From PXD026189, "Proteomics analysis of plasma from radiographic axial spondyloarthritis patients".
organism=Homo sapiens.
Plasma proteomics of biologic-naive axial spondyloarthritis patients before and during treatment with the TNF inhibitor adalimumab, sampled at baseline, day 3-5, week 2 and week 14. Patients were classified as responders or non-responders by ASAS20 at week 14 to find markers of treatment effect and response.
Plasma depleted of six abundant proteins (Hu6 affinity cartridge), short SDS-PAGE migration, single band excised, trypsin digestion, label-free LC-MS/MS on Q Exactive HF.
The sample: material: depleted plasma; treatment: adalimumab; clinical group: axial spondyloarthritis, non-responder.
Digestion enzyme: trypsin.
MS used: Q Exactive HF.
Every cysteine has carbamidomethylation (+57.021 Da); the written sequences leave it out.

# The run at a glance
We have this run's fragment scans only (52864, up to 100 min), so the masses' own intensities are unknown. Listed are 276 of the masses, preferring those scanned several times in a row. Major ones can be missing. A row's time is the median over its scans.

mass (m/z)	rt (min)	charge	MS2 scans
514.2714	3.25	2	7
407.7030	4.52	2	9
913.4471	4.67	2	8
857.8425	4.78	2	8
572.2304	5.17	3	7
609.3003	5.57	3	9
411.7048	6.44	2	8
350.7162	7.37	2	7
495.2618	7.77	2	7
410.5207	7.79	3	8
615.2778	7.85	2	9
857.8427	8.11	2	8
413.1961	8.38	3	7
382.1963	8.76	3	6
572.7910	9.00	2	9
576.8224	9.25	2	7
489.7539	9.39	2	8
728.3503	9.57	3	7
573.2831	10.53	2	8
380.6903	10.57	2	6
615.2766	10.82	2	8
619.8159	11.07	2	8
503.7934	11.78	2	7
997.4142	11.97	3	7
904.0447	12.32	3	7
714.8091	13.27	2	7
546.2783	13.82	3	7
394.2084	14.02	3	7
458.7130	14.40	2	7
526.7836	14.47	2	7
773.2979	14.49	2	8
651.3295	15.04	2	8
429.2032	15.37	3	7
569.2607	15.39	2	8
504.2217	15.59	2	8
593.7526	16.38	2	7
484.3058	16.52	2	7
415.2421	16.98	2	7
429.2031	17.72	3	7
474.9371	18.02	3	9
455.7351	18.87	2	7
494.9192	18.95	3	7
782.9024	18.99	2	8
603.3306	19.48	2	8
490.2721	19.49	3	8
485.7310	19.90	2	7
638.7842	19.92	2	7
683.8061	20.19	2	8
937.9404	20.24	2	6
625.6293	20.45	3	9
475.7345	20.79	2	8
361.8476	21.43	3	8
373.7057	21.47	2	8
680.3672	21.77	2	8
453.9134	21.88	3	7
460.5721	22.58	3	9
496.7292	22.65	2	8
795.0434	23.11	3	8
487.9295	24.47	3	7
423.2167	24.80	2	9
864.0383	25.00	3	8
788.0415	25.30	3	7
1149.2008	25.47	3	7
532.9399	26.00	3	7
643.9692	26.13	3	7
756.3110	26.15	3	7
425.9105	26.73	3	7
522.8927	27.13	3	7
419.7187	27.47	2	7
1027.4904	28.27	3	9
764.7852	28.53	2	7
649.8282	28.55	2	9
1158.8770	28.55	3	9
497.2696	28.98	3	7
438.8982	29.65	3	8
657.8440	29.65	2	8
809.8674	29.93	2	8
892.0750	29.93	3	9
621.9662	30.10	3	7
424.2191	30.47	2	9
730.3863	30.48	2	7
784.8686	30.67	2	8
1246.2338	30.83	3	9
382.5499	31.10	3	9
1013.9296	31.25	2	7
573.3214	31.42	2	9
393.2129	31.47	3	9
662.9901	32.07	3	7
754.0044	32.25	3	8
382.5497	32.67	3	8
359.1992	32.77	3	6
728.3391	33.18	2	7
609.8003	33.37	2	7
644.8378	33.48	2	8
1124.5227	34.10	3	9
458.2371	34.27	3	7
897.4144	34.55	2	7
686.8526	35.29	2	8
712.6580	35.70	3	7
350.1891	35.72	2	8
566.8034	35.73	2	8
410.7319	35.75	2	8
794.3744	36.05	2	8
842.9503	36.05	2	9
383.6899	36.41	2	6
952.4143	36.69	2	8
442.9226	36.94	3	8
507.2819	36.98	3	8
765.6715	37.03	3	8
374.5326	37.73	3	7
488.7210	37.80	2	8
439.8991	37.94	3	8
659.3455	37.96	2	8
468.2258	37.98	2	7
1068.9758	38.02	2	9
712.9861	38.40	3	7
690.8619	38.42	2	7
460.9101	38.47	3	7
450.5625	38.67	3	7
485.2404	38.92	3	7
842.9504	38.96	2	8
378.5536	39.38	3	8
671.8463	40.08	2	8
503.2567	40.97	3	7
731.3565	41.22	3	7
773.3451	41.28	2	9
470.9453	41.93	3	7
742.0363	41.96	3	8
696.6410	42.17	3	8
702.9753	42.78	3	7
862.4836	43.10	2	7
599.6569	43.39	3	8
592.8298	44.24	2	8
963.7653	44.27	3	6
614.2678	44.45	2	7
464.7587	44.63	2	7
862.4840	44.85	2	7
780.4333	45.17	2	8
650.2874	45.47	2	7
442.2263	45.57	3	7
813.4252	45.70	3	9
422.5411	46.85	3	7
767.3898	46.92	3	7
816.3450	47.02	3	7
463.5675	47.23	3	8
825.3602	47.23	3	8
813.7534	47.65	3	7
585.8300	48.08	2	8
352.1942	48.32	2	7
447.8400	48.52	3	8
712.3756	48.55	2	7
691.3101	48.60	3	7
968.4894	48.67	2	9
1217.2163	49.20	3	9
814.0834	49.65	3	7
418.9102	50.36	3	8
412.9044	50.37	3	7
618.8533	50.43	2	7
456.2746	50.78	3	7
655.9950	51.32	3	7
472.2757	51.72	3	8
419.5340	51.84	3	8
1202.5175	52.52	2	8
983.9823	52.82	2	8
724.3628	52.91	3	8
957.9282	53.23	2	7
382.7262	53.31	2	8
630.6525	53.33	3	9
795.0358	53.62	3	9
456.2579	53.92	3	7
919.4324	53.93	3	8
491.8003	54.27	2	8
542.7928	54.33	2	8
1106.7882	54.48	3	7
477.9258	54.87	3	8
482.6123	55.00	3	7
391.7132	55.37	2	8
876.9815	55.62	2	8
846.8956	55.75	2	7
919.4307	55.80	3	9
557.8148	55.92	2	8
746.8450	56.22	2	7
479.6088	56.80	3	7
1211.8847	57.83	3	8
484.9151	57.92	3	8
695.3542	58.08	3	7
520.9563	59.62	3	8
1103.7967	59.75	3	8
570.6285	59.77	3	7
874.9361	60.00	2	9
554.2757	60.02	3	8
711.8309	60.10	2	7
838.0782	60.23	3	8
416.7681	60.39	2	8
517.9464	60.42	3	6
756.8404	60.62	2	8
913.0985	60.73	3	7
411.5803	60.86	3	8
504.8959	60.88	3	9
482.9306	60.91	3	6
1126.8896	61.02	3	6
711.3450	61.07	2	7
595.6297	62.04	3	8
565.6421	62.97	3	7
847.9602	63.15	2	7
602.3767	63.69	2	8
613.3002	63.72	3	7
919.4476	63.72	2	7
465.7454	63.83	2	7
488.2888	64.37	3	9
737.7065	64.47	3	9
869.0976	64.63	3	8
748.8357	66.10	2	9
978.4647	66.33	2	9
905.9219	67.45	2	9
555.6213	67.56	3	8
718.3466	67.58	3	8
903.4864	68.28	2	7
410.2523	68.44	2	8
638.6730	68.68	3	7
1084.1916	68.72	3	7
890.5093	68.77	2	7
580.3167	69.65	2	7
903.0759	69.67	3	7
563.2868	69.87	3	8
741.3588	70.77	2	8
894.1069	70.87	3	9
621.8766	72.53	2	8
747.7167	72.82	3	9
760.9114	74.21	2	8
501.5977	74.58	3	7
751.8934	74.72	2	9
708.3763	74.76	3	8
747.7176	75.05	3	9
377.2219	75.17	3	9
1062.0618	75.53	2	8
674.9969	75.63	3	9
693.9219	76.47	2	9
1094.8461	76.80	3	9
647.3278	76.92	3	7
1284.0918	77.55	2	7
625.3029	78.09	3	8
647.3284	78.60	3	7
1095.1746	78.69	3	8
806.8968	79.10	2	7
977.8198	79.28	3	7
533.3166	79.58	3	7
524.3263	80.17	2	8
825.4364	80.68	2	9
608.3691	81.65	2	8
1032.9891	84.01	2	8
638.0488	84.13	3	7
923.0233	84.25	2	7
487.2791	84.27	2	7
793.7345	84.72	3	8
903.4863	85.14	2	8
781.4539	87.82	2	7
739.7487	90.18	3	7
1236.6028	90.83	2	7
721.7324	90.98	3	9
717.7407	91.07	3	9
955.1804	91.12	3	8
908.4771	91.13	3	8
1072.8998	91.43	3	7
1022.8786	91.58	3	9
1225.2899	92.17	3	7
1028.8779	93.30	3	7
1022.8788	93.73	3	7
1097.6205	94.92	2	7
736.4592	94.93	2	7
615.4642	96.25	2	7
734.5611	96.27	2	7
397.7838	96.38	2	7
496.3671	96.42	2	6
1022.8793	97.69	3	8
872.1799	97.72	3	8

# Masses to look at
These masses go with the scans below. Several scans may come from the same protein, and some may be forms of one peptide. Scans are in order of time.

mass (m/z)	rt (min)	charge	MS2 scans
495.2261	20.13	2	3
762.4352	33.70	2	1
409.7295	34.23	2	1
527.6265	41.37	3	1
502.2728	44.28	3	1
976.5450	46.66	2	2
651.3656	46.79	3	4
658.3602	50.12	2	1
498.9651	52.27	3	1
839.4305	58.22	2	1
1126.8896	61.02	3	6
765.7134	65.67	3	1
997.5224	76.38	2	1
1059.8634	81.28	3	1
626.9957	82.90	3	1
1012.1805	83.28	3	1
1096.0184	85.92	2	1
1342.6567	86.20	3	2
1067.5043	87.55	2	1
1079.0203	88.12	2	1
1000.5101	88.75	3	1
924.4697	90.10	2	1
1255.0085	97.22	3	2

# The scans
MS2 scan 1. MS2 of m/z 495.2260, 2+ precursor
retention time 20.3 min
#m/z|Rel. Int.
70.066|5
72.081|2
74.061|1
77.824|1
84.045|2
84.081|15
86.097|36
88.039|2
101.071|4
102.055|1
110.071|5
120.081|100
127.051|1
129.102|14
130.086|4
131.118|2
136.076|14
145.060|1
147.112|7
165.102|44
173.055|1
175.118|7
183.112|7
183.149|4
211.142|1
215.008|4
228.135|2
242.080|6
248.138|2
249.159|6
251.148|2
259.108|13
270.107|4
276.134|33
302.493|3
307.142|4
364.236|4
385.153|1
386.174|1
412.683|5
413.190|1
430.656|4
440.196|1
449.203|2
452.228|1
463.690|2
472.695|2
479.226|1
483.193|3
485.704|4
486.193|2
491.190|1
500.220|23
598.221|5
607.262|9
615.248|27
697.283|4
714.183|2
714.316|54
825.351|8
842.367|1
Sequence: FQVDNN[Ammonia-loss]NR, probability 25%; FQVDNNN[Ammonia-loss]R, probability 25%; FQVDN[Ammonia-loss]NNR, probability 20%
Source protein: Alpha-2-macroglobulin (A2M, P01023), if the peptide is right
Fragment assignments (top candidate): {"immonium V": 72.081, "immonium Q-17": 84.045, "immonium D": 88.039, "immonium Q": 101.071, "immonium F": 120.081, "y1": 175.118, "internal QV": 228.135, "a2": 248.138, "b2-17": 259.108, "b2": 276.134, "y3": 386.174, "y7-18(2+)": 412.683, "y4-17": 483.193, "y4": 500.220, "y5-17": 598.221, "y5": 615.248, "y6-17": 697.283, "y6": 714.316, "y7-17": 825.351, "y7": 842.367}

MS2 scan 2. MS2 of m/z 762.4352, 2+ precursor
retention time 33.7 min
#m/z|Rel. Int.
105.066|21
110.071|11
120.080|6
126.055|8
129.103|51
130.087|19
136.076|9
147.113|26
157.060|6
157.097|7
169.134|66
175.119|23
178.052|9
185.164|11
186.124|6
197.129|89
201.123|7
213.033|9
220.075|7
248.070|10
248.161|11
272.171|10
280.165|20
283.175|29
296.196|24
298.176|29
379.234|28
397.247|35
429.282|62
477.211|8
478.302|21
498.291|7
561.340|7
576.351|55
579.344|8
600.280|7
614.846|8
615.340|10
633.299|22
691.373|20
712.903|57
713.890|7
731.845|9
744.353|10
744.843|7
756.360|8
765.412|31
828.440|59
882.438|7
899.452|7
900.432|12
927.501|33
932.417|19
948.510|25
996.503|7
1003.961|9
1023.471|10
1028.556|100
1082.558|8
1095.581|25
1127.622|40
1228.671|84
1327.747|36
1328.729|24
Sequence: VPVTVTVHDFPGKK, probability 99%
Source protein: Complement C3 (C3, P01024)
Fragment assignments: {"immonium H": 110.071, "immonium F": 120.080, "y1-18": 129.103, "y1-17": 130.087, "y1": 147.113, "a2": 169.134, "internal GK": 186.124, "b2": 197.129, "internal VT": 201.123, "internal PVT-18": 280.165, "internal PGK": 283.175, "b3": 296.196, "internal PVT": 298.176, "b4-18": 379.234, "b4": 397.247, "y4": 429.282, "b5-18": 478.302, "internal PVTVT": 498.291, "y5": 576.351, "b6-18": 579.344, "y11(2+)": 614.846, "y6": 691.373, "y13(2+)": 712.903, "y7": 828.440, "y8": 927.501, "b9": 948.510, "y9": 1028.556, "b10": 1095.581, "y10": 1127.622, "y11": 1228.671, "y12": 1327.747}

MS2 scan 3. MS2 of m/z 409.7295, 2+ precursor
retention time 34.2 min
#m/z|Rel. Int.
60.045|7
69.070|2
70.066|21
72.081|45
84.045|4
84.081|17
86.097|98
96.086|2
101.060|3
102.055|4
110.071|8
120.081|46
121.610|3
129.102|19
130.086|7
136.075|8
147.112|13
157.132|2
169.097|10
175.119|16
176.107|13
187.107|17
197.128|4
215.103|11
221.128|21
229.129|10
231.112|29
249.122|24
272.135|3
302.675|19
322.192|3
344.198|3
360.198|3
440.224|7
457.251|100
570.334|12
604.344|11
Sequence: FTIPANR, probability 95%
Source protein: Complement C3 (C3, P01024)
Fragment assignments: {"immonium P": 70.066, "immonium L/I": 86.097, "immonium F": 120.081, "internal PA": 169.097, "y1": 175.119, "a2": 221.128, "y4(2+)": 229.129, "b2-18": 231.112, "b2": 249.122, "y2-17": 272.135, "b3-18": 344.198, "y3": 360.198, "y4-17": 440.224, "y4": 457.251, "y5": 570.334}

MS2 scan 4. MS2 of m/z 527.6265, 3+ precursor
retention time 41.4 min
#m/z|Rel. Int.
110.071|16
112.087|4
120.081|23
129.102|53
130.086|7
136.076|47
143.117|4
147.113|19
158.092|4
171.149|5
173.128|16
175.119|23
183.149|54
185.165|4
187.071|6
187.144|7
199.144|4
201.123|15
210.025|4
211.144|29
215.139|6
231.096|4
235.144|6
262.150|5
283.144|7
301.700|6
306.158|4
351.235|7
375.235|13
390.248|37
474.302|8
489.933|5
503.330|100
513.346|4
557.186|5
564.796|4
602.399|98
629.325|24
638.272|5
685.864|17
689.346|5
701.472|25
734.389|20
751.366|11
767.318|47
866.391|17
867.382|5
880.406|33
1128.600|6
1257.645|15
Sequence: IPIED[Dehydrated]GSGEVVLSRK, probability 35%; IPIEDGSGE[Dehydrated]VVLSRK, probability 25%; IPIEDGS[Dehydrated]GEVVLSRK, probability 25%
Source protein: Complement C3 (C3, P01024)
Fragment assignments (top candidate): {"immonium R-17": 112.087, "y1-18": 129.102, "y1-17": 130.086, "y1": 147.113, "internal VV-28": 171.149, "internal LS-28": 173.128, "a2": 183.149, "internal GE": 187.071, "internal VV": 199.144, "internal LS": 201.123, "b2": 211.144, "y5(2+)": 301.700, "y6(2+)": 351.235, "y3": 390.248, "y14(3+)": 489.933, "y4": 503.330, "y11(2+)": 564.796, "y5": 602.399, "y12(2+)": 629.325, "y13(2+)": 685.864, "y6": 701.472, "y14(2+)": 734.389, "b8": 751.366, "b9": 880.406, "y11": 1128.600, "y12": 1257.645}

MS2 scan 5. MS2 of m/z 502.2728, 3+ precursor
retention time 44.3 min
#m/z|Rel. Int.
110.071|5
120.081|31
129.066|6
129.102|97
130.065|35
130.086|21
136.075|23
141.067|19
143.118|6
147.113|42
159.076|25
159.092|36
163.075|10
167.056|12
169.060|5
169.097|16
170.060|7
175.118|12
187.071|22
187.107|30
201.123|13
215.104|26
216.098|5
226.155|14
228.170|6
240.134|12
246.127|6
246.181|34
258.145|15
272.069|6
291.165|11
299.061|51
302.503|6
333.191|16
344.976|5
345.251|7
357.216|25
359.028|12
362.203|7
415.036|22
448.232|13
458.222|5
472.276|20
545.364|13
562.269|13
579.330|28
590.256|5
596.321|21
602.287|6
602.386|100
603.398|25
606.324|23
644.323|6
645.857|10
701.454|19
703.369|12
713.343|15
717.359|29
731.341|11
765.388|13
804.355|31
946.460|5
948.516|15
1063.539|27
Sequence: VDVKDSCVGSLVVK, probability 99%
Source protein: Complement C3 (C3, P01024)
Fragment assignments: {"y1-18": 129.102, "y1-17": 130.086, "y1": 147.113, "a2": 187.107, "b2": 215.104, "y2-18": 228.170, "internal GSL-18": 240.134, "y2": 246.181, "internal GSL": 258.145, "y3": 345.251, "internal DVKD": 458.222, "y5": 545.364, "y11(2+)": 596.321, "y6": 602.386, "b6": 644.323, "y12(2+)": 645.857, "y7": 701.454, "y13(2+)": 703.369, "b7": 804.355, "y9": 948.516, "y10": 1063.539}

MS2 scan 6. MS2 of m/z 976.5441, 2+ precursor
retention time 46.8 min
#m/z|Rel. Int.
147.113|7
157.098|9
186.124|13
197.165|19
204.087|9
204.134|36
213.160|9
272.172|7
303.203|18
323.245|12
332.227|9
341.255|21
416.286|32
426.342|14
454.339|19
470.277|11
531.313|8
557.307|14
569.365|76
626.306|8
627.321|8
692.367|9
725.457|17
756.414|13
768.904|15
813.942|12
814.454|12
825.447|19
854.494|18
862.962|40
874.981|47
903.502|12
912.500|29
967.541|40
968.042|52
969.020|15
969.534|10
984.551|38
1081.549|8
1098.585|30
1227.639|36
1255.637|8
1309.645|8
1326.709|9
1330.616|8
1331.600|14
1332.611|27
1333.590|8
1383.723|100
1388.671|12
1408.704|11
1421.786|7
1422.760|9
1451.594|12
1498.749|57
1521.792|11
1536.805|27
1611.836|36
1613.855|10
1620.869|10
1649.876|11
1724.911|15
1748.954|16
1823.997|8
Sequence: KVLLDGVQ[Deamidated]NPRAEDLVGK, probability 99%
Source protein: Complement C3 (C3, P01024)
Fragment assignments: {"y1": 147.113, "internal GV": 157.098, "y2-18": 186.124, "y2": 204.134, "internal VL": 213.160, "y3": 303.203, "b3-18": 323.245, "b3": 341.255, "y4": 416.286, "a4": 426.342, "b4": 454.339, "y5": 531.313, "b5": 569.365, "y13(2+)": 692.367, "b7": 725.457, "b14(2+)": 768.904, "b15(2+)": 825.447, "b8": 854.494, "y16(2+)": 862.962, "b16(2+)": 874.981, "b17(2+)": 903.502, "y17(2+)": 912.500, "precursor-18(2+)": 967.541, "precursor-17(2+)": 968.042, "y9": 984.551, "y10": 1098.585, "y11": 1227.639, "y12": 1326.709, "y13": 1383.723, "b13": 1421.786, "y14": 1498.749, "b14": 1536.805, "y15": 1611.836, "b15": 1649.876, "y16": 1724.911, "b16": 1748.954, "y17": 1823.997}

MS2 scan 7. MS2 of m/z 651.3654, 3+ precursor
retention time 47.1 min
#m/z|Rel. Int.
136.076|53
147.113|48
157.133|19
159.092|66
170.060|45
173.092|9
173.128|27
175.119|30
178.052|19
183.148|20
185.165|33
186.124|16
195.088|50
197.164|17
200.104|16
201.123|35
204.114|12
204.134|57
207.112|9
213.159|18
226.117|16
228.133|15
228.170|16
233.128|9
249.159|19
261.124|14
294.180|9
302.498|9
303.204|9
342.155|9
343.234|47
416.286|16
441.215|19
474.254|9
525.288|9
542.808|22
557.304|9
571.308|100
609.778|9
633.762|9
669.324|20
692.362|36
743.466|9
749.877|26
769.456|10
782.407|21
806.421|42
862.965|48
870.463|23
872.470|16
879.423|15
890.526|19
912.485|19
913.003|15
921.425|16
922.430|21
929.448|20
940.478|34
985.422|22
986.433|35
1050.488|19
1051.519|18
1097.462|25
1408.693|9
Same neutral mass as scan 6, at another charge and at about the same time. Recurring here: scan 6's y1, y2, y3, y4, y13(2+) and y16(2+).
Sequence: KVLLDGVQ[Deamidated]NPRAEDLVGK, probability 80%; KVLLDGVQN[Deamidated]PRAEDLVGK, probability 5%
Source protein: Complement C3 (C3, P01024)
Fragment assignments (top candidate): {"y1": 147.113, "y2-18": 186.124, "y2": 204.134, "b2": 228.170, "y3": 303.204, "y4": 416.286, "y13(2+)": 692.362, "y14(2+)": 749.877, "y15(2+)": 806.421, "y16(2+)": 862.965, "y8-17": 870.463}

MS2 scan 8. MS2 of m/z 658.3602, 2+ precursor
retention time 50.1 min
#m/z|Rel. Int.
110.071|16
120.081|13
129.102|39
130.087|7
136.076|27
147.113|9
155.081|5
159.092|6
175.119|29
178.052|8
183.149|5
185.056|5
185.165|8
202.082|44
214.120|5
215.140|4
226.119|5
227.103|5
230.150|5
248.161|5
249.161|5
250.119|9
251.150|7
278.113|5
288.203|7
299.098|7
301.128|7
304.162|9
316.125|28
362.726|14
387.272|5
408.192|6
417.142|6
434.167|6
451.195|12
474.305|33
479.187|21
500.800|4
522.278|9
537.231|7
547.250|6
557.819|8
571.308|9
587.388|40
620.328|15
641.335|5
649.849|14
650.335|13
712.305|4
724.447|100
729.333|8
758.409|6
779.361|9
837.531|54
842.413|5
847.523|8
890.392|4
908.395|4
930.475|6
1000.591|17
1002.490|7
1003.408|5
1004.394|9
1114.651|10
Sequence: SNNYLHLSVLR, probability 99%
Source protein: Complement C3 (C3, P01024)
Fragment assignments: {"immonium H": 110.071, "immonium Y": 136.076, "y1": 175.119, "b2-17": 185.056, "b2": 202.082, "internal NY-28": 250.119, "internal LH": 251.150, "internal NY": 278.113, "y2": 288.203, "b3-17": 299.098, "b3": 316.125, "y6(2+)": 362.726, "y3": 387.272, "a4": 451.195, "y4": 474.305, "b4": 479.187, "y8(2+)": 500.800, "y9(2+)": 557.819, "b10(2+)": 571.308, "y5": 587.388, "precursor-17(2+)": 649.849, "b6-17": 712.305, "y6": 724.447, "b6": 729.333, "y7": 837.531, "b7": 842.413, "y8": 1000.591}

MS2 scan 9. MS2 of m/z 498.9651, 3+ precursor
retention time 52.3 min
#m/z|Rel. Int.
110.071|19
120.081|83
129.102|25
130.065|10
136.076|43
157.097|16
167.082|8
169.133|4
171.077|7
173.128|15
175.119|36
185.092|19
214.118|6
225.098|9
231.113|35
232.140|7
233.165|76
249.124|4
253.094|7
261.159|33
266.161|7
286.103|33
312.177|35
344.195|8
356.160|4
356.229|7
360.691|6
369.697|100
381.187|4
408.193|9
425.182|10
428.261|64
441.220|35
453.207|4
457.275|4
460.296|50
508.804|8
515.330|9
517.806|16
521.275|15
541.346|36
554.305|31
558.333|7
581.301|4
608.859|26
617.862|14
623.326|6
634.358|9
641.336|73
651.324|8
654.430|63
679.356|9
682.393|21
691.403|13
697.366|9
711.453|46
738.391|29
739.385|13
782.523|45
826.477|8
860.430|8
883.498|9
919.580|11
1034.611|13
Sequence: IFTVN[Deamidated]HKLLPVGR, probability 99%
Source protein: Complement C3 (C3, P01024)
Fragment assignments: {"immonium H": 110.071, "immonium F": 120.081, "internal VG-28": 129.102, "internal VG": 157.097, "y1": 175.119, "internal N[Deamidated]H-28": 225.098, "internal FT-18": 231.113, "y2": 232.140, "a2": 233.165, "internal FT": 249.124, "internal N[Deamidated]H": 253.094, "b2": 261.159, "internal HK": 266.161, "b3-18": 344.195, "internal N[Deamidated]HK": 381.187, "y4": 428.261, "internal TVN[Deamidated]H": 453.207, "y8(2+)": 460.296, "y9(2+)": 517.806, "y5": 541.346, "y11-18(2+)": 608.859, "y11(2+)": 617.862, "y6": 654.430, "y12-18(2+)": 682.393, "y12(2+)": 691.403, "y7": 782.523, "y8": 919.580, "y9": 1034.611}

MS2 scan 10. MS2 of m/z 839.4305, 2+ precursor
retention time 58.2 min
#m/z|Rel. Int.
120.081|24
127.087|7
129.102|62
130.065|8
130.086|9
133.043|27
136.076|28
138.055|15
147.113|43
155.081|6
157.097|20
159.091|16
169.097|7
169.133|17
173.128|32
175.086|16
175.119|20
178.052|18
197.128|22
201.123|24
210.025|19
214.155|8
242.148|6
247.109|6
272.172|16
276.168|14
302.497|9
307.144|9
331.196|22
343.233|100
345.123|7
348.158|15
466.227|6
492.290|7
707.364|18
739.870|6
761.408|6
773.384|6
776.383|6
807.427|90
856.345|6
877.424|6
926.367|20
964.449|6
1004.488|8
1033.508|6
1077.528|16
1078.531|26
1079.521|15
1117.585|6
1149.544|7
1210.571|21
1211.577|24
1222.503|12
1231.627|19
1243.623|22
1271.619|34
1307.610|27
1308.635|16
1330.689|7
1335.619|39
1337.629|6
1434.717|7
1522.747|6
Sequence: TVM[Oxidation]VNIENPEGIPVK with a sodium ion in place of a proton (+21.982 Da); the site is not settled, probability 90%
Source protein: Complement C3 (C3, P01024)
Fragment assignments: {"y1-18": 129.102, "y1-17": 130.086, "y1": 147.113, "a2": 173.128, "b2": 201.123, "y3": 343.233, "b3": 348.158, "y7": 761.408, "precursor-64(2+)": 807.427, "y10": 1117.585, "y11": 1231.627, "b12-64": 1271.619, "y12": 1330.689, "b12": 1335.619}

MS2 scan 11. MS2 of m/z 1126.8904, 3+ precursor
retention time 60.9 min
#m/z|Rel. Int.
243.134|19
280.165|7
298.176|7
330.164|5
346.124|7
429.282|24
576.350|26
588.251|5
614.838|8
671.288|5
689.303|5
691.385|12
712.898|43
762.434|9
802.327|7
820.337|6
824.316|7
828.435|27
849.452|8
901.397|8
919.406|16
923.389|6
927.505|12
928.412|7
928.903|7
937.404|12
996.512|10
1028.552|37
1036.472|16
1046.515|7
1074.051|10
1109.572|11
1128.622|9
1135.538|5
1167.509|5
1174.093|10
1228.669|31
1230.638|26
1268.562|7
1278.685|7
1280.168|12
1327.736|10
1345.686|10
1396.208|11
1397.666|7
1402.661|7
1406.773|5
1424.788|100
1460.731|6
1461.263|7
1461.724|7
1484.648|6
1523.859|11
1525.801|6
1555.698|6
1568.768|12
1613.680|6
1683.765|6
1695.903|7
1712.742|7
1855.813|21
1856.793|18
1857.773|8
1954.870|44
Relative to scan 2, this peptide measures about 1854.79 Da heavier. Recurring here: that scan's y6, y7, y8, y9, y11, y11(2+), y12 and y13(2+).
Sequence: LESEETMVLEAHDAQGDVPVTVTVHDFPGKK, probability 99%
Source protein: Complement C3 (C3, P01024)
Fragment assignments: {"b2": 243.134, "y5-17(2+)": 280.165, "internal PVT": 298.176, "b3": 330.164, "internal ESE": 346.124, "y4": 429.282, "y5": 576.350, "b5": 588.251, "y11(2+)": 614.838, "b6-18": 671.288, "b6": 689.303, "y6": 691.385, "y13(2+)": 712.898, "y14(2+)": 762.434, "b7-18": 802.327, "b7": 820.337, "y7": 828.435, "b8-18": 901.397, "b8": 919.406, "y8": 927.505, "b17(2+)": 928.412, "y19-18(2+)": 996.512, "y9": 1028.552, "y20(2+)": 1074.051, "y21(2+)": 1109.572, "y22(2+)": 1174.093, "y11": 1228.669, "y23(2+)": 1230.638, "y24(2+)": 1280.168, "y12": 1327.736, "y25(2+)": 1345.686, "y26(2+)": 1396.208, "y13-18": 1406.773, "y13": 1424.788, "y27(2+)": 1460.731, "b13": 1484.648, "y14": 1523.859, "b14": 1555.698, "y29(2+)": 1568.768, "b15": 1683.765, "y16": 1695.903, "b17": 1855.813, "b18": 1954.870}

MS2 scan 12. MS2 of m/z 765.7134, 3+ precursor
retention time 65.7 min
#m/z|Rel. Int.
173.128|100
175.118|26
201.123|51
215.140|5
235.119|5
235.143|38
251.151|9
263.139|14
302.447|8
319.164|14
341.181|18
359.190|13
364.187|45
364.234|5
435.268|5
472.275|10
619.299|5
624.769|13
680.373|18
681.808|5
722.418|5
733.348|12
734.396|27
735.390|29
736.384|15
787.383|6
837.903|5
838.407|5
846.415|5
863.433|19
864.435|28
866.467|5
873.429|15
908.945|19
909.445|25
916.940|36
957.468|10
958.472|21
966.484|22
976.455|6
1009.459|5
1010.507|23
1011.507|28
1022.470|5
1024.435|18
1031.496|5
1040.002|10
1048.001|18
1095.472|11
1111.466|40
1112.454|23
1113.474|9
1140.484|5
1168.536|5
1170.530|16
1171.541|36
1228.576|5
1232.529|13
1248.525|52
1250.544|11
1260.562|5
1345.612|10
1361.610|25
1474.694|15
Sequence: SLYVSATVILHSGSDM[Dioxidation]VQAER, probability 85%
Source protein: Complement C3 (C3, P01024)
Fragment assignments: {"a2": 173.128, "y1": 175.118, "b2": 201.123, "internal YV-28": 235.143, "internal LH": 251.151, "internal YV": 263.139, "internal VSAT": 359.190, "b3": 364.187, "internal ILH": 364.234, "y11(2+)": 624.769, "y14(2+)": 787.383, "y15(2+)": 837.903, "b16-18(2+)": 838.407, "y16(2+)": 873.429, "y17(2+)": 916.940, "y18-18(2+)": 957.468, "y18(2+)": 966.484, "y9": 1024.435, "y19(2+)": 1048.001, "y10": 1111.466, "y11": 1248.525, "y12": 1361.610, "y13": 1474.694}

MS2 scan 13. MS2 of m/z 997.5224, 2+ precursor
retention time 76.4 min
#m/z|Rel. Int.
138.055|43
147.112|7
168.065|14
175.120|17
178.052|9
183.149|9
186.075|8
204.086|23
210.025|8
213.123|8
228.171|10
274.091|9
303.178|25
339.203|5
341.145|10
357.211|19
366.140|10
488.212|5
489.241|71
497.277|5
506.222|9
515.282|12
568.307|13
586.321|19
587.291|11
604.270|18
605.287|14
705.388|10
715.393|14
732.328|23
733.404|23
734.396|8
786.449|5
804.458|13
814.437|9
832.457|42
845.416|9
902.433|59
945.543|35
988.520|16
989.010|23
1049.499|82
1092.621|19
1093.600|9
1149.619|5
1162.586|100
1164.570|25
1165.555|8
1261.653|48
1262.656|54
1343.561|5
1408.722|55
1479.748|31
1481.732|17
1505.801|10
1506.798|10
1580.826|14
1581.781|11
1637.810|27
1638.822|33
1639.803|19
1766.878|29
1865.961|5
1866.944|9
Sequence: KVEGTAFVIFGIQDGEQR, probability 99%
Source protein: Complement C3 (C3, P01024)
Fragment assignments: {"y1": 175.120, "b2": 228.171, "y2": 303.178, "b3-18": 339.203, "b3": 357.211, "y4": 489.241, "b5-18": 497.277, "b5": 515.282, "b6-18": 568.307, "b6": 586.321, "y5": 604.270, "y6": 732.328, "a8": 804.458, "b8-18": 814.437, "b8": 832.457, "y7": 845.416, "y8": 902.433, "b9": 945.543, "precursor-18(2+)": 988.520, "precursor-17(2+)": 989.010, "y9": 1049.499, "b10": 1092.621, "b11": 1149.619, "y10": 1162.586, "y11": 1261.653, "y11 isotope": 1262.656, "y12": 1408.722, "y13": 1479.748, "b14": 1505.801, "b14 isotope": 1506.798, "y14": 1580.826, "y15": 1637.810, "y15 isotope": 1638.822, "y16": 1766.878, "y17": 1865.961}

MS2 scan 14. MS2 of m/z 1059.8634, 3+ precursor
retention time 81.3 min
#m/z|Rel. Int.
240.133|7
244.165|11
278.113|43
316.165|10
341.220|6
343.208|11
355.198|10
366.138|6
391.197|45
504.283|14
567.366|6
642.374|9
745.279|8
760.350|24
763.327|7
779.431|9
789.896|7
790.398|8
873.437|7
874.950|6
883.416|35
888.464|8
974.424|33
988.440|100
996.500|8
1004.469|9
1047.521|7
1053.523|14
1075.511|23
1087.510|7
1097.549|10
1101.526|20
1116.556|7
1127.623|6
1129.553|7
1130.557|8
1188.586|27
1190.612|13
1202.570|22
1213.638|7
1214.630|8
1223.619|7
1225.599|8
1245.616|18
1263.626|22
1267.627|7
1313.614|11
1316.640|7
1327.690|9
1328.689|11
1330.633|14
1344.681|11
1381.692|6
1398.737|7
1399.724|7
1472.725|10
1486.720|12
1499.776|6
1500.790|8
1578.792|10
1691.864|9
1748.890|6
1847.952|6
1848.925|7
Sequence: none found

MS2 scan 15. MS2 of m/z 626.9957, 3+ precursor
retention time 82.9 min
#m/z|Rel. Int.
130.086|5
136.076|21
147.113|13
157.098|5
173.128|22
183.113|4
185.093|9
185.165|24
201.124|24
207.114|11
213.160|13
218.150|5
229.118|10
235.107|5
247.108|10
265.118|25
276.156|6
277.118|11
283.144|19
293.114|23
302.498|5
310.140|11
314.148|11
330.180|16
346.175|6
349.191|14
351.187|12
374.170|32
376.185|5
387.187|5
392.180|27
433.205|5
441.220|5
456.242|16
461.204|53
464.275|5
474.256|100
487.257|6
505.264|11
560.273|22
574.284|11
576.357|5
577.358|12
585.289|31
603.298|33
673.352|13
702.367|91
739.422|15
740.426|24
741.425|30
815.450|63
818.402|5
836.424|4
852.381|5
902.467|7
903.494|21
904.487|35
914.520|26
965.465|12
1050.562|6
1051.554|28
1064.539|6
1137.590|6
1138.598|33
Sequence: EYVLPSFEVIVEPTEK, probability 99%
Source protein: Complement C3 (C3, P01024)
Fragment assignments: {"y1-17": 130.086, "immonium Y": 136.076, "y1": 147.113, "internal PS-28": 157.098, "internal PS": 185.093, "internal VL-28": 185.165, "internal SF-28": 207.114, "internal VL": 213.160, "y4-17(2+)": 229.118, "internal SF": 235.107, "a2": 265.118, "y2": 276.156, "internal FE": 277.118, "b2": 293.114, "b3-18": 374.170, "internal FEV": 376.185, "b3": 392.180, "y4-18": 456.242, "internal PSFE": 461.204, "y4": 474.256, "b4-18": 487.257, "b4": 505.264, "internal PSFEV": 560.273, "y5-18": 585.289, "y5": 603.298, "internal PSFEVI": 673.352, "y6": 702.367, "y7": 815.450, "b7-18": 818.402, "b7": 836.424, "y8": 914.520, "b8": 965.465, "b9": 1064.539}

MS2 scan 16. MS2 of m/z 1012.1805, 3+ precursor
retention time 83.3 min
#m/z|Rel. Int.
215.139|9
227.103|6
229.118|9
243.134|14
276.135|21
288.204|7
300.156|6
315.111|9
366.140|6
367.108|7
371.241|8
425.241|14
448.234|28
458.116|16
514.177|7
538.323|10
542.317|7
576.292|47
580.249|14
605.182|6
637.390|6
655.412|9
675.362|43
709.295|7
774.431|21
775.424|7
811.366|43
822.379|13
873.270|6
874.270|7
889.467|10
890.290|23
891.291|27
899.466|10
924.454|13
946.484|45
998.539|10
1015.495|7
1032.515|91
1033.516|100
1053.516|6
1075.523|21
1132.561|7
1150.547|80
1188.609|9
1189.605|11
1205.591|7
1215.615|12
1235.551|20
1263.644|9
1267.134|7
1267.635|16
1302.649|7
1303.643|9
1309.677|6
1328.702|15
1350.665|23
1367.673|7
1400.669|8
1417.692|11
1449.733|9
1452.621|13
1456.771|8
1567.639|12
Sequence: FQVDN[Deamidated]NNRLLLQQ[Deamidated]VSLPELPGEYSMK, probability 25%; FQVDNNN[Deamidated]RLLLQQ[Deamidated]VSLPELPGEYSMK, probability 25%; FQVDNN[Deamidated]NRLLLQQ[Deamidated]VSLPELPGEYSMK, probability 15%; FQVDN[Deamidated]NNRLLLQ[Deamidated]QVSLPELPGEYSMK, probability 5%
Source protein: Alpha-2-macroglobulin (A2M, P01023), if the peptide is right
Fragment assignments (top candidate): {"b2": 276.135, "y7": 811.366, "y8": 924.454, "y10": 1150.547, "b10": 1215.615, "y11": 1263.644, "b11": 1328.702, "y12": 1350.665, "y13": 1449.733, "b12": 1456.771}

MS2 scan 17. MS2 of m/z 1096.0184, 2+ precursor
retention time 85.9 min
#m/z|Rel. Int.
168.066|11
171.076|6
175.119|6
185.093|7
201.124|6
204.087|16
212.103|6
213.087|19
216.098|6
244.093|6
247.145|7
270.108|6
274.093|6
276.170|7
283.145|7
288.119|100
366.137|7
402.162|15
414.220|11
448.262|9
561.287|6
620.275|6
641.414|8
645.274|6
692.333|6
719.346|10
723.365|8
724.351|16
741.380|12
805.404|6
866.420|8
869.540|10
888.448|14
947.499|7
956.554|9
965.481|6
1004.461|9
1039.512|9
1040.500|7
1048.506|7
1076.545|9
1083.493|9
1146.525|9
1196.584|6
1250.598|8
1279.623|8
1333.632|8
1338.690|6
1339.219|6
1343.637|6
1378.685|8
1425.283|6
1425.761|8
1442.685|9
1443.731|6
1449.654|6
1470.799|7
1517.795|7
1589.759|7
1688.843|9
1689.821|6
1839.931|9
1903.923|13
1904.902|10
Sequence: YFKPGMPFDLM[Oxidation]VFVTNPDG, probability 99%
Source protein: Complement C3 (C3, P01024)
Fragment assignments: {"y3-18": 270.108, "a2": 283.145, "y3": 288.119, "y4": 402.162, "internal KPGM": 414.220, "internal PFDLM[Oxidation]": 620.275, "internal PGMPFD": 645.274, "internal PFDLM[Oxidation]V": 719.346, "b6": 724.351, "b9": 1083.493, "b10": 1196.584, "b11-64": 1279.623, "b11": 1343.637, "b12-64": 1378.685, "b12": 1442.685, "y13-18": 1449.654, "b13": 1589.759, "b14": 1688.843, "b16-64": 1839.931, "b16": 1903.923}

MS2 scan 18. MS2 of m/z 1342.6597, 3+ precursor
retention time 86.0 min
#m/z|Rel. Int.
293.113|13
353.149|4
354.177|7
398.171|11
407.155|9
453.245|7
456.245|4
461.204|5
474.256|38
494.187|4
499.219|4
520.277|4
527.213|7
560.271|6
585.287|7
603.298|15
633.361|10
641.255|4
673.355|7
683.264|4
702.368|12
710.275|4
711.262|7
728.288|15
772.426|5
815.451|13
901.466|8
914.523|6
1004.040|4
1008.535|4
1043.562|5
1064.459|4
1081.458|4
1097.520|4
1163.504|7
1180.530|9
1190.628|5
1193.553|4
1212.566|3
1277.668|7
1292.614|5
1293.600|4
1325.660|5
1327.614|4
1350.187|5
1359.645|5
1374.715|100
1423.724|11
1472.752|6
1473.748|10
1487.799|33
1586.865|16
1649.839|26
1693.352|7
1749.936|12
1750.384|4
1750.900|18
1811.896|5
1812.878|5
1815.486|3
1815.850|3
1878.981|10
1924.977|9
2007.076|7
Relative to scan 15, this peptide measures about 2146.99 Da heavier. Shared peaks include scan 15's y4, y5, y6, y7 and y8.
Sequence: AYYENSPQQVFSTEFEVKEYVLPSFEVIVEPTEK, probability 99%
Source protein: Complement C3 (C3, P01024)
Fragment assignments: {"internal YE": 293.113, "internal PQQ": 354.177, "b3": 398.171, "internal YEN": 407.155, "internal PQQV": 453.245, "y4-18": 456.245, "internal PSFE": 461.204, "y4": 474.256, "internal YENS": 494.187, "a4": 499.219, "internal VKEY": 520.277, "b4": 527.213, "internal PSFEV": 560.271, "y5-18": 585.287, "y5": 603.298, "b5": 641.255, "internal PSFEVI": 673.355, "y6": 702.368, "b6-18": 710.275, "b6-17": 711.262, "b6": 728.288, "y7": 815.451, "y8": 914.523, "y17(2+)": 1004.040, "y9": 1043.562, "b9": 1081.458, "b10-17": 1163.504, "b10": 1180.530, "y10": 1190.628, "y11": 1277.668, "y23(2+)": 1350.187, "y12": 1374.715, "y24(2+)": 1423.724, "y13": 1487.799, "y14": 1586.865, "y28(2+)": 1649.839, "y29(2+)": 1693.352, "y15": 1749.936, "y30(2+)": 1750.384, "y16": 1878.981, "y17": 2007.076}

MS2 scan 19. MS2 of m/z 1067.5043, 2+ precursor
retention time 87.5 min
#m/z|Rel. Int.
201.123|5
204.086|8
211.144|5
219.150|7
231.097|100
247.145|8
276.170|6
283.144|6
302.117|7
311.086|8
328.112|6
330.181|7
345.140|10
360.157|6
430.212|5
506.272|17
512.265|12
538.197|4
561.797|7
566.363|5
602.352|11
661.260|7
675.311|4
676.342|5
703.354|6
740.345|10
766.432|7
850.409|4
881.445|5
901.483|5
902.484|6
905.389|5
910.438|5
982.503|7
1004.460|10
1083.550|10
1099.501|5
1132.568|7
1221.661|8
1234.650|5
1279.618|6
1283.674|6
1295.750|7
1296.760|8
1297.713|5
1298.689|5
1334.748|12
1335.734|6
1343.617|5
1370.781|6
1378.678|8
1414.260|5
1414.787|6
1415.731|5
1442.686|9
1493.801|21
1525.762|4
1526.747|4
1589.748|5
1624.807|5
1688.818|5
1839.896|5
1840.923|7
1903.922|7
Compared with scan 17, the neutral mass is about 57.03 Da lighter. The peaks in common include that scan's b11, b12, b13, b14 and b16. Shifted by that mass: that scan's y3 to 231.097 (y2 here), y4 to 345.140 (y3 here).
Sequence: YFKPGM[Oxidation]PFDLMVFVTNPD, probability 65%; YFKP[Oxidation]GMPFDLMVFVTNPD, probability 25%
Source protein: Complement C3 (C3, P01024)
Fragment assignments (top candidate): {"y2": 231.097, "a2": 283.144, "internal PGM[Oxidation]": 302.117, "y3-17": 328.112, "y3": 345.140, "internal PFD": 360.157, "internal KPGM[Oxidation]": 430.212, "b6-64": 676.342, "b6": 740.345, "b9": 1099.501, "y11-18": 1279.618, "b11": 1343.617, "b12": 1442.686, "b13-64": 1525.762, "b13": 1589.748, "b14": 1688.818, "b16": 1903.922}

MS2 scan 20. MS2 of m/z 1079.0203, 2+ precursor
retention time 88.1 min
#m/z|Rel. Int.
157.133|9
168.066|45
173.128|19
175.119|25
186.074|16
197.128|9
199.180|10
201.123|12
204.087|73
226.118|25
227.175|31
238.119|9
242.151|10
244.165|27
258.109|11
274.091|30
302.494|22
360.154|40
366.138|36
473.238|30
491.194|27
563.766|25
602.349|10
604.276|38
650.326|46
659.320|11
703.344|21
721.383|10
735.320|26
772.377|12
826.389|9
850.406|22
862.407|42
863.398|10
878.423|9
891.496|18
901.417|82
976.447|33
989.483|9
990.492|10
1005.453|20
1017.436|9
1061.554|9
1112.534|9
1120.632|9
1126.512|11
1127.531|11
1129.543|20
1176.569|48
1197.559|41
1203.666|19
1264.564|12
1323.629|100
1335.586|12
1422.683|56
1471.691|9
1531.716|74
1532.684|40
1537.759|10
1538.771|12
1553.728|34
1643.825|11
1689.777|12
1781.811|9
Sequence: MPFDLMVFVTNPDGSPAYR, probability 90%
Source protein: Complement C3 (C3, P01024)
Fragment assignments: {"y1": 175.119, "internal PFD": 360.154, "internal PFDL": 473.238, "b4": 491.194, "b5": 604.276, "y6": 650.326, "y13-17(2+)": 703.344, "b6": 735.320, "y8": 862.407, "y9": 976.447, "y11": 1176.569, "y12": 1323.629, "y13": 1422.683, "y14": 1553.728}

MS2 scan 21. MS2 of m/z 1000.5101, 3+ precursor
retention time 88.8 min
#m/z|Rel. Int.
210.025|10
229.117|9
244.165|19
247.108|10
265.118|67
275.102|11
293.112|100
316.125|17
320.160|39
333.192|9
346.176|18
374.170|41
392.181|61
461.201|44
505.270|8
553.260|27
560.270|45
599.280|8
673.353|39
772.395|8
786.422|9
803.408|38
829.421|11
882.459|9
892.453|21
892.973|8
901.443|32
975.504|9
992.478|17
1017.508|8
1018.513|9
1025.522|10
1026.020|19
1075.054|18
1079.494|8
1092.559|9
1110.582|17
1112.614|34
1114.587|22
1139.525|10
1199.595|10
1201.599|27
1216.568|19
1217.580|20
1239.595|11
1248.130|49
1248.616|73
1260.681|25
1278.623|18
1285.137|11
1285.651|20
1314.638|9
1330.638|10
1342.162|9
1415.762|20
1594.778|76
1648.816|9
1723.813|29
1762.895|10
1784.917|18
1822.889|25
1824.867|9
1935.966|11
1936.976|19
Relative to scan 15, this peptide measures about 1120.54 Da heavier. Recurring here: that scan's b2, b3 and b4. Shifted by that mass: scan 15's y4 to 1594.778 (y12 here), y5 to 1723.813 (y13 here), y6 to 1822.889 (y14 here), y7 to 1935.966 (y15 here).
Sequence: EYVLPSFEVIVEPTEKFYYIYNEK, probability 90%
Source protein: Complement C3 (C3, P01024)
Fragment assignments: {"a2": 265.118, "b2-18": 275.102, "b2": 293.112, "b3-18": 374.170, "b3": 392.181, "internal PSFE": 461.201, "b4": 505.270, "y4": 553.260, "internal PSFEV": 560.270, "internal PSFEVI": 673.353, "y6": 829.421, "y7": 992.478, "y8": 1139.525, "y19(2+)": 1199.595, "y20-17(2+)": 1239.595, "y20(2+)": 1248.130, "y12": 1594.778, "y13": 1723.813, "y14": 1822.889, "y15": 1935.966, "y15 isotope": 1936.976}

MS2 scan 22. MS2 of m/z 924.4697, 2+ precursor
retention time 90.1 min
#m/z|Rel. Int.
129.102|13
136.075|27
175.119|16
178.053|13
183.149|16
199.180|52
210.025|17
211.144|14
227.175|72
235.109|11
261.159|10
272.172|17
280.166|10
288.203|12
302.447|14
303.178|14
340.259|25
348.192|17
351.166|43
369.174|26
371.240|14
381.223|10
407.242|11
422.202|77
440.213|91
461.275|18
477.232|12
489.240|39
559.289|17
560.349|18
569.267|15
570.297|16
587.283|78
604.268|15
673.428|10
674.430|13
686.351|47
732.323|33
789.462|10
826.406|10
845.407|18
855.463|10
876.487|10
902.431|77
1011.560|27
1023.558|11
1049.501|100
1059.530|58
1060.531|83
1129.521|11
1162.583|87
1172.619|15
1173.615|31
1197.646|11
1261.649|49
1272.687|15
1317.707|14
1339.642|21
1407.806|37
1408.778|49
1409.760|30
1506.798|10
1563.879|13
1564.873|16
Against scan 13, the neutral mass is about 146.11 Da lighter. Recurring here: that scan's y4, y5, y6, y7, y8, y9, y10 and y11. Moved by the same mass: scan 13's b5 to 369.174 (b4 here), b6 to 440.213 (b5 here), b8 to 686.351 (b7 here).
Sequence: VE[Dehydrated]GTAFVIFGIQDGEQR, probability 50%; VEGT[Dehydrated]AFVIFGIQDGEQR, probability 35%
Source protein: Complement C3 (C3, P01024)
Fragment assignments (top candidate): {"y1": 175.119, "internal IF": 261.159, "y2": 303.178, "b4-18": 351.166, "b4": 369.174, "b5-18": 422.202, "b5": 440.213, "y4": 489.240, "a6": 559.289, "b6-18": 569.267, "b6": 587.283, "y5": 604.268, "b7": 686.351, "y6": 732.323, "y7": 845.407, "y8": 902.431, "y9": 1049.501, "y10": 1162.583, "y11": 1261.649}

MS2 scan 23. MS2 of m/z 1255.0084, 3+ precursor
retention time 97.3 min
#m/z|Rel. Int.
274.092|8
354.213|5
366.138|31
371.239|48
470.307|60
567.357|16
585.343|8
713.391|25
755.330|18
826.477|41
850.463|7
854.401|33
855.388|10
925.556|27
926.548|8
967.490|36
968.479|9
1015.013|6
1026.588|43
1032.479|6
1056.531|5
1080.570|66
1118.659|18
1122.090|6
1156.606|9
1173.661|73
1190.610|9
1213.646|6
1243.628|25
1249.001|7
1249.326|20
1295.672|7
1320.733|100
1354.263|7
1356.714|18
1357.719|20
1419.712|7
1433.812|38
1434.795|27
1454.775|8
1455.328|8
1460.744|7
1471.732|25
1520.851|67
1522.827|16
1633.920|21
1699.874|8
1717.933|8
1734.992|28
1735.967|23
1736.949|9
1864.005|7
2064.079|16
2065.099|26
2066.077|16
Sequence: TEVSSNHVLIYLDKVSNQ[Deamidated]TLSLFFTVLQDVPVR, probability 55%; TEVSSNHVLIYLDKVSN[Deamidated]QTLSLFFTVLQDVPVR, probability 25%; TEVSSNHVLIYLDKVSNQTLSLFFTVLQDVPVR isolated at M+1, probability 10%
Source protein: Alpha-2-macroglobulin (A2M, P01023)
Fragment assignments (top candidate): {"y3-17": 354.213, "y3": 371.239, "y4": 470.307, "y5": 585.343, "y6": 713.391, "b7": 755.330, "y7": 826.477, "b8": 854.401, "y8": 925.556, "b9": 967.490, "b18(2+)": 1015.013, "y9": 1026.588, "b19-18(2+)": 1056.531, "b10": 1080.570, "b20(2+)": 1122.090, "b21-18(2+)": 1156.606, "y10": 1173.661, "b11": 1243.628, "precursor-18(3+)": 1249.001, "precursor-17(3+)": 1249.326, "b23(2+)": 1295.672, "y11": 1320.733, "b12": 1356.714, "b12 isotope": 1357.719, "b25(2+)": 1419.712, "y12": 1433.812, "b26-17(2+)": 1460.744, "b13": 1471.732, "y13": 1520.851, "y14": 1633.920, "y15-17": 1717.933, "y15": 1734.992, "y16": 1864.005, "y18": 2065.099}

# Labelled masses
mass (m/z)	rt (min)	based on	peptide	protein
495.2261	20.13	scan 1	FQVDNN[Ammonia-loss]NR (only a guess)	A2M, if the peptide is right
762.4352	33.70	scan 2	VPVTVTVHDFPGKK	C3
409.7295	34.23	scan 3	FTIPANR	C3
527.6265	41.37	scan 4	IPIED[Dehydrated]GSGEVVLSRK (site uncertain)	C3
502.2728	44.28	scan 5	VDVKDSCVGSLVVK	C3
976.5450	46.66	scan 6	KVLLDGVQ[Deamidated]NPRAEDLVGK	C3
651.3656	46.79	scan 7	KVLLDGVQ[Deamidated]NPRAEDLVGK (site uncertain)	C3
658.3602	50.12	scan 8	SNNYLHLSVLR	C3
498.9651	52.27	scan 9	IFTVN[Deamidated]HKLLPVGR	C3
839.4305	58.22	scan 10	TVM[Oxidation]VNIENPEGIPVK with a sodium ion in place of a proton (+21.982 Da); the site is not settled	C3
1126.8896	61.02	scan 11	LESEETMVLEAHDAQGDVPVTVTVHDFPGKK	C3
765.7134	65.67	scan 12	SLYVSATVILHSGSDM[Dioxidation]VQAER	C3
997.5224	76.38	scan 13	KVEGTAFVIFGIQDGEQR	C3
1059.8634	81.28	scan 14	unknown	-
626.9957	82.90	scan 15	EYVLPSFEVIVEPTEK	C3
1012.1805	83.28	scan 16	FQVDN[Deamidated]NNRLLLQQ[Deamidated]VSLPELPGEYSMK (only a guess)	A2M, if the peptide is right
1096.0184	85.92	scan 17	YFKPGMPFDLM[Oxidation]VFVTNPDG	C3
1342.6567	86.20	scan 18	AYYENSPQQVFSTEFEVKEYVLPSFEVIVEPTEK	C3
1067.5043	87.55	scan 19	YFKPGM[Oxidation]PFDLMVFVTNPD (site uncertain)	C3
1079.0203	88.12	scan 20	MPFDLMVFVTNPDGSPAYR	C3
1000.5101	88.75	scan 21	EYVLPSFEVIVEPTEKFYYIYNEK	C3
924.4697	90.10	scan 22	VE[Dehydrated]GTAFVIFGIQDGEQR (site uncertain)	C3
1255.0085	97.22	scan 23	TEVSSNHVLIYLDKVSNQ[Deamidated]TLSLFFTVLQDVPVR (modification uncertain)	A2M

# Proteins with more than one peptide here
- Scans 2, 3, 4, 5, 6, 7, 8, 9, 10, 11, 12, 13, 15, 17, 18, 19, 20, 21 and 22: 18 peptides of Complement C3 (C3, P01024). These scans cover residues 36-66, 88-94, 149-176, 208-249, 264-281, 291-343, 363-386, 452-462 and 553-566 of its 1663 residues.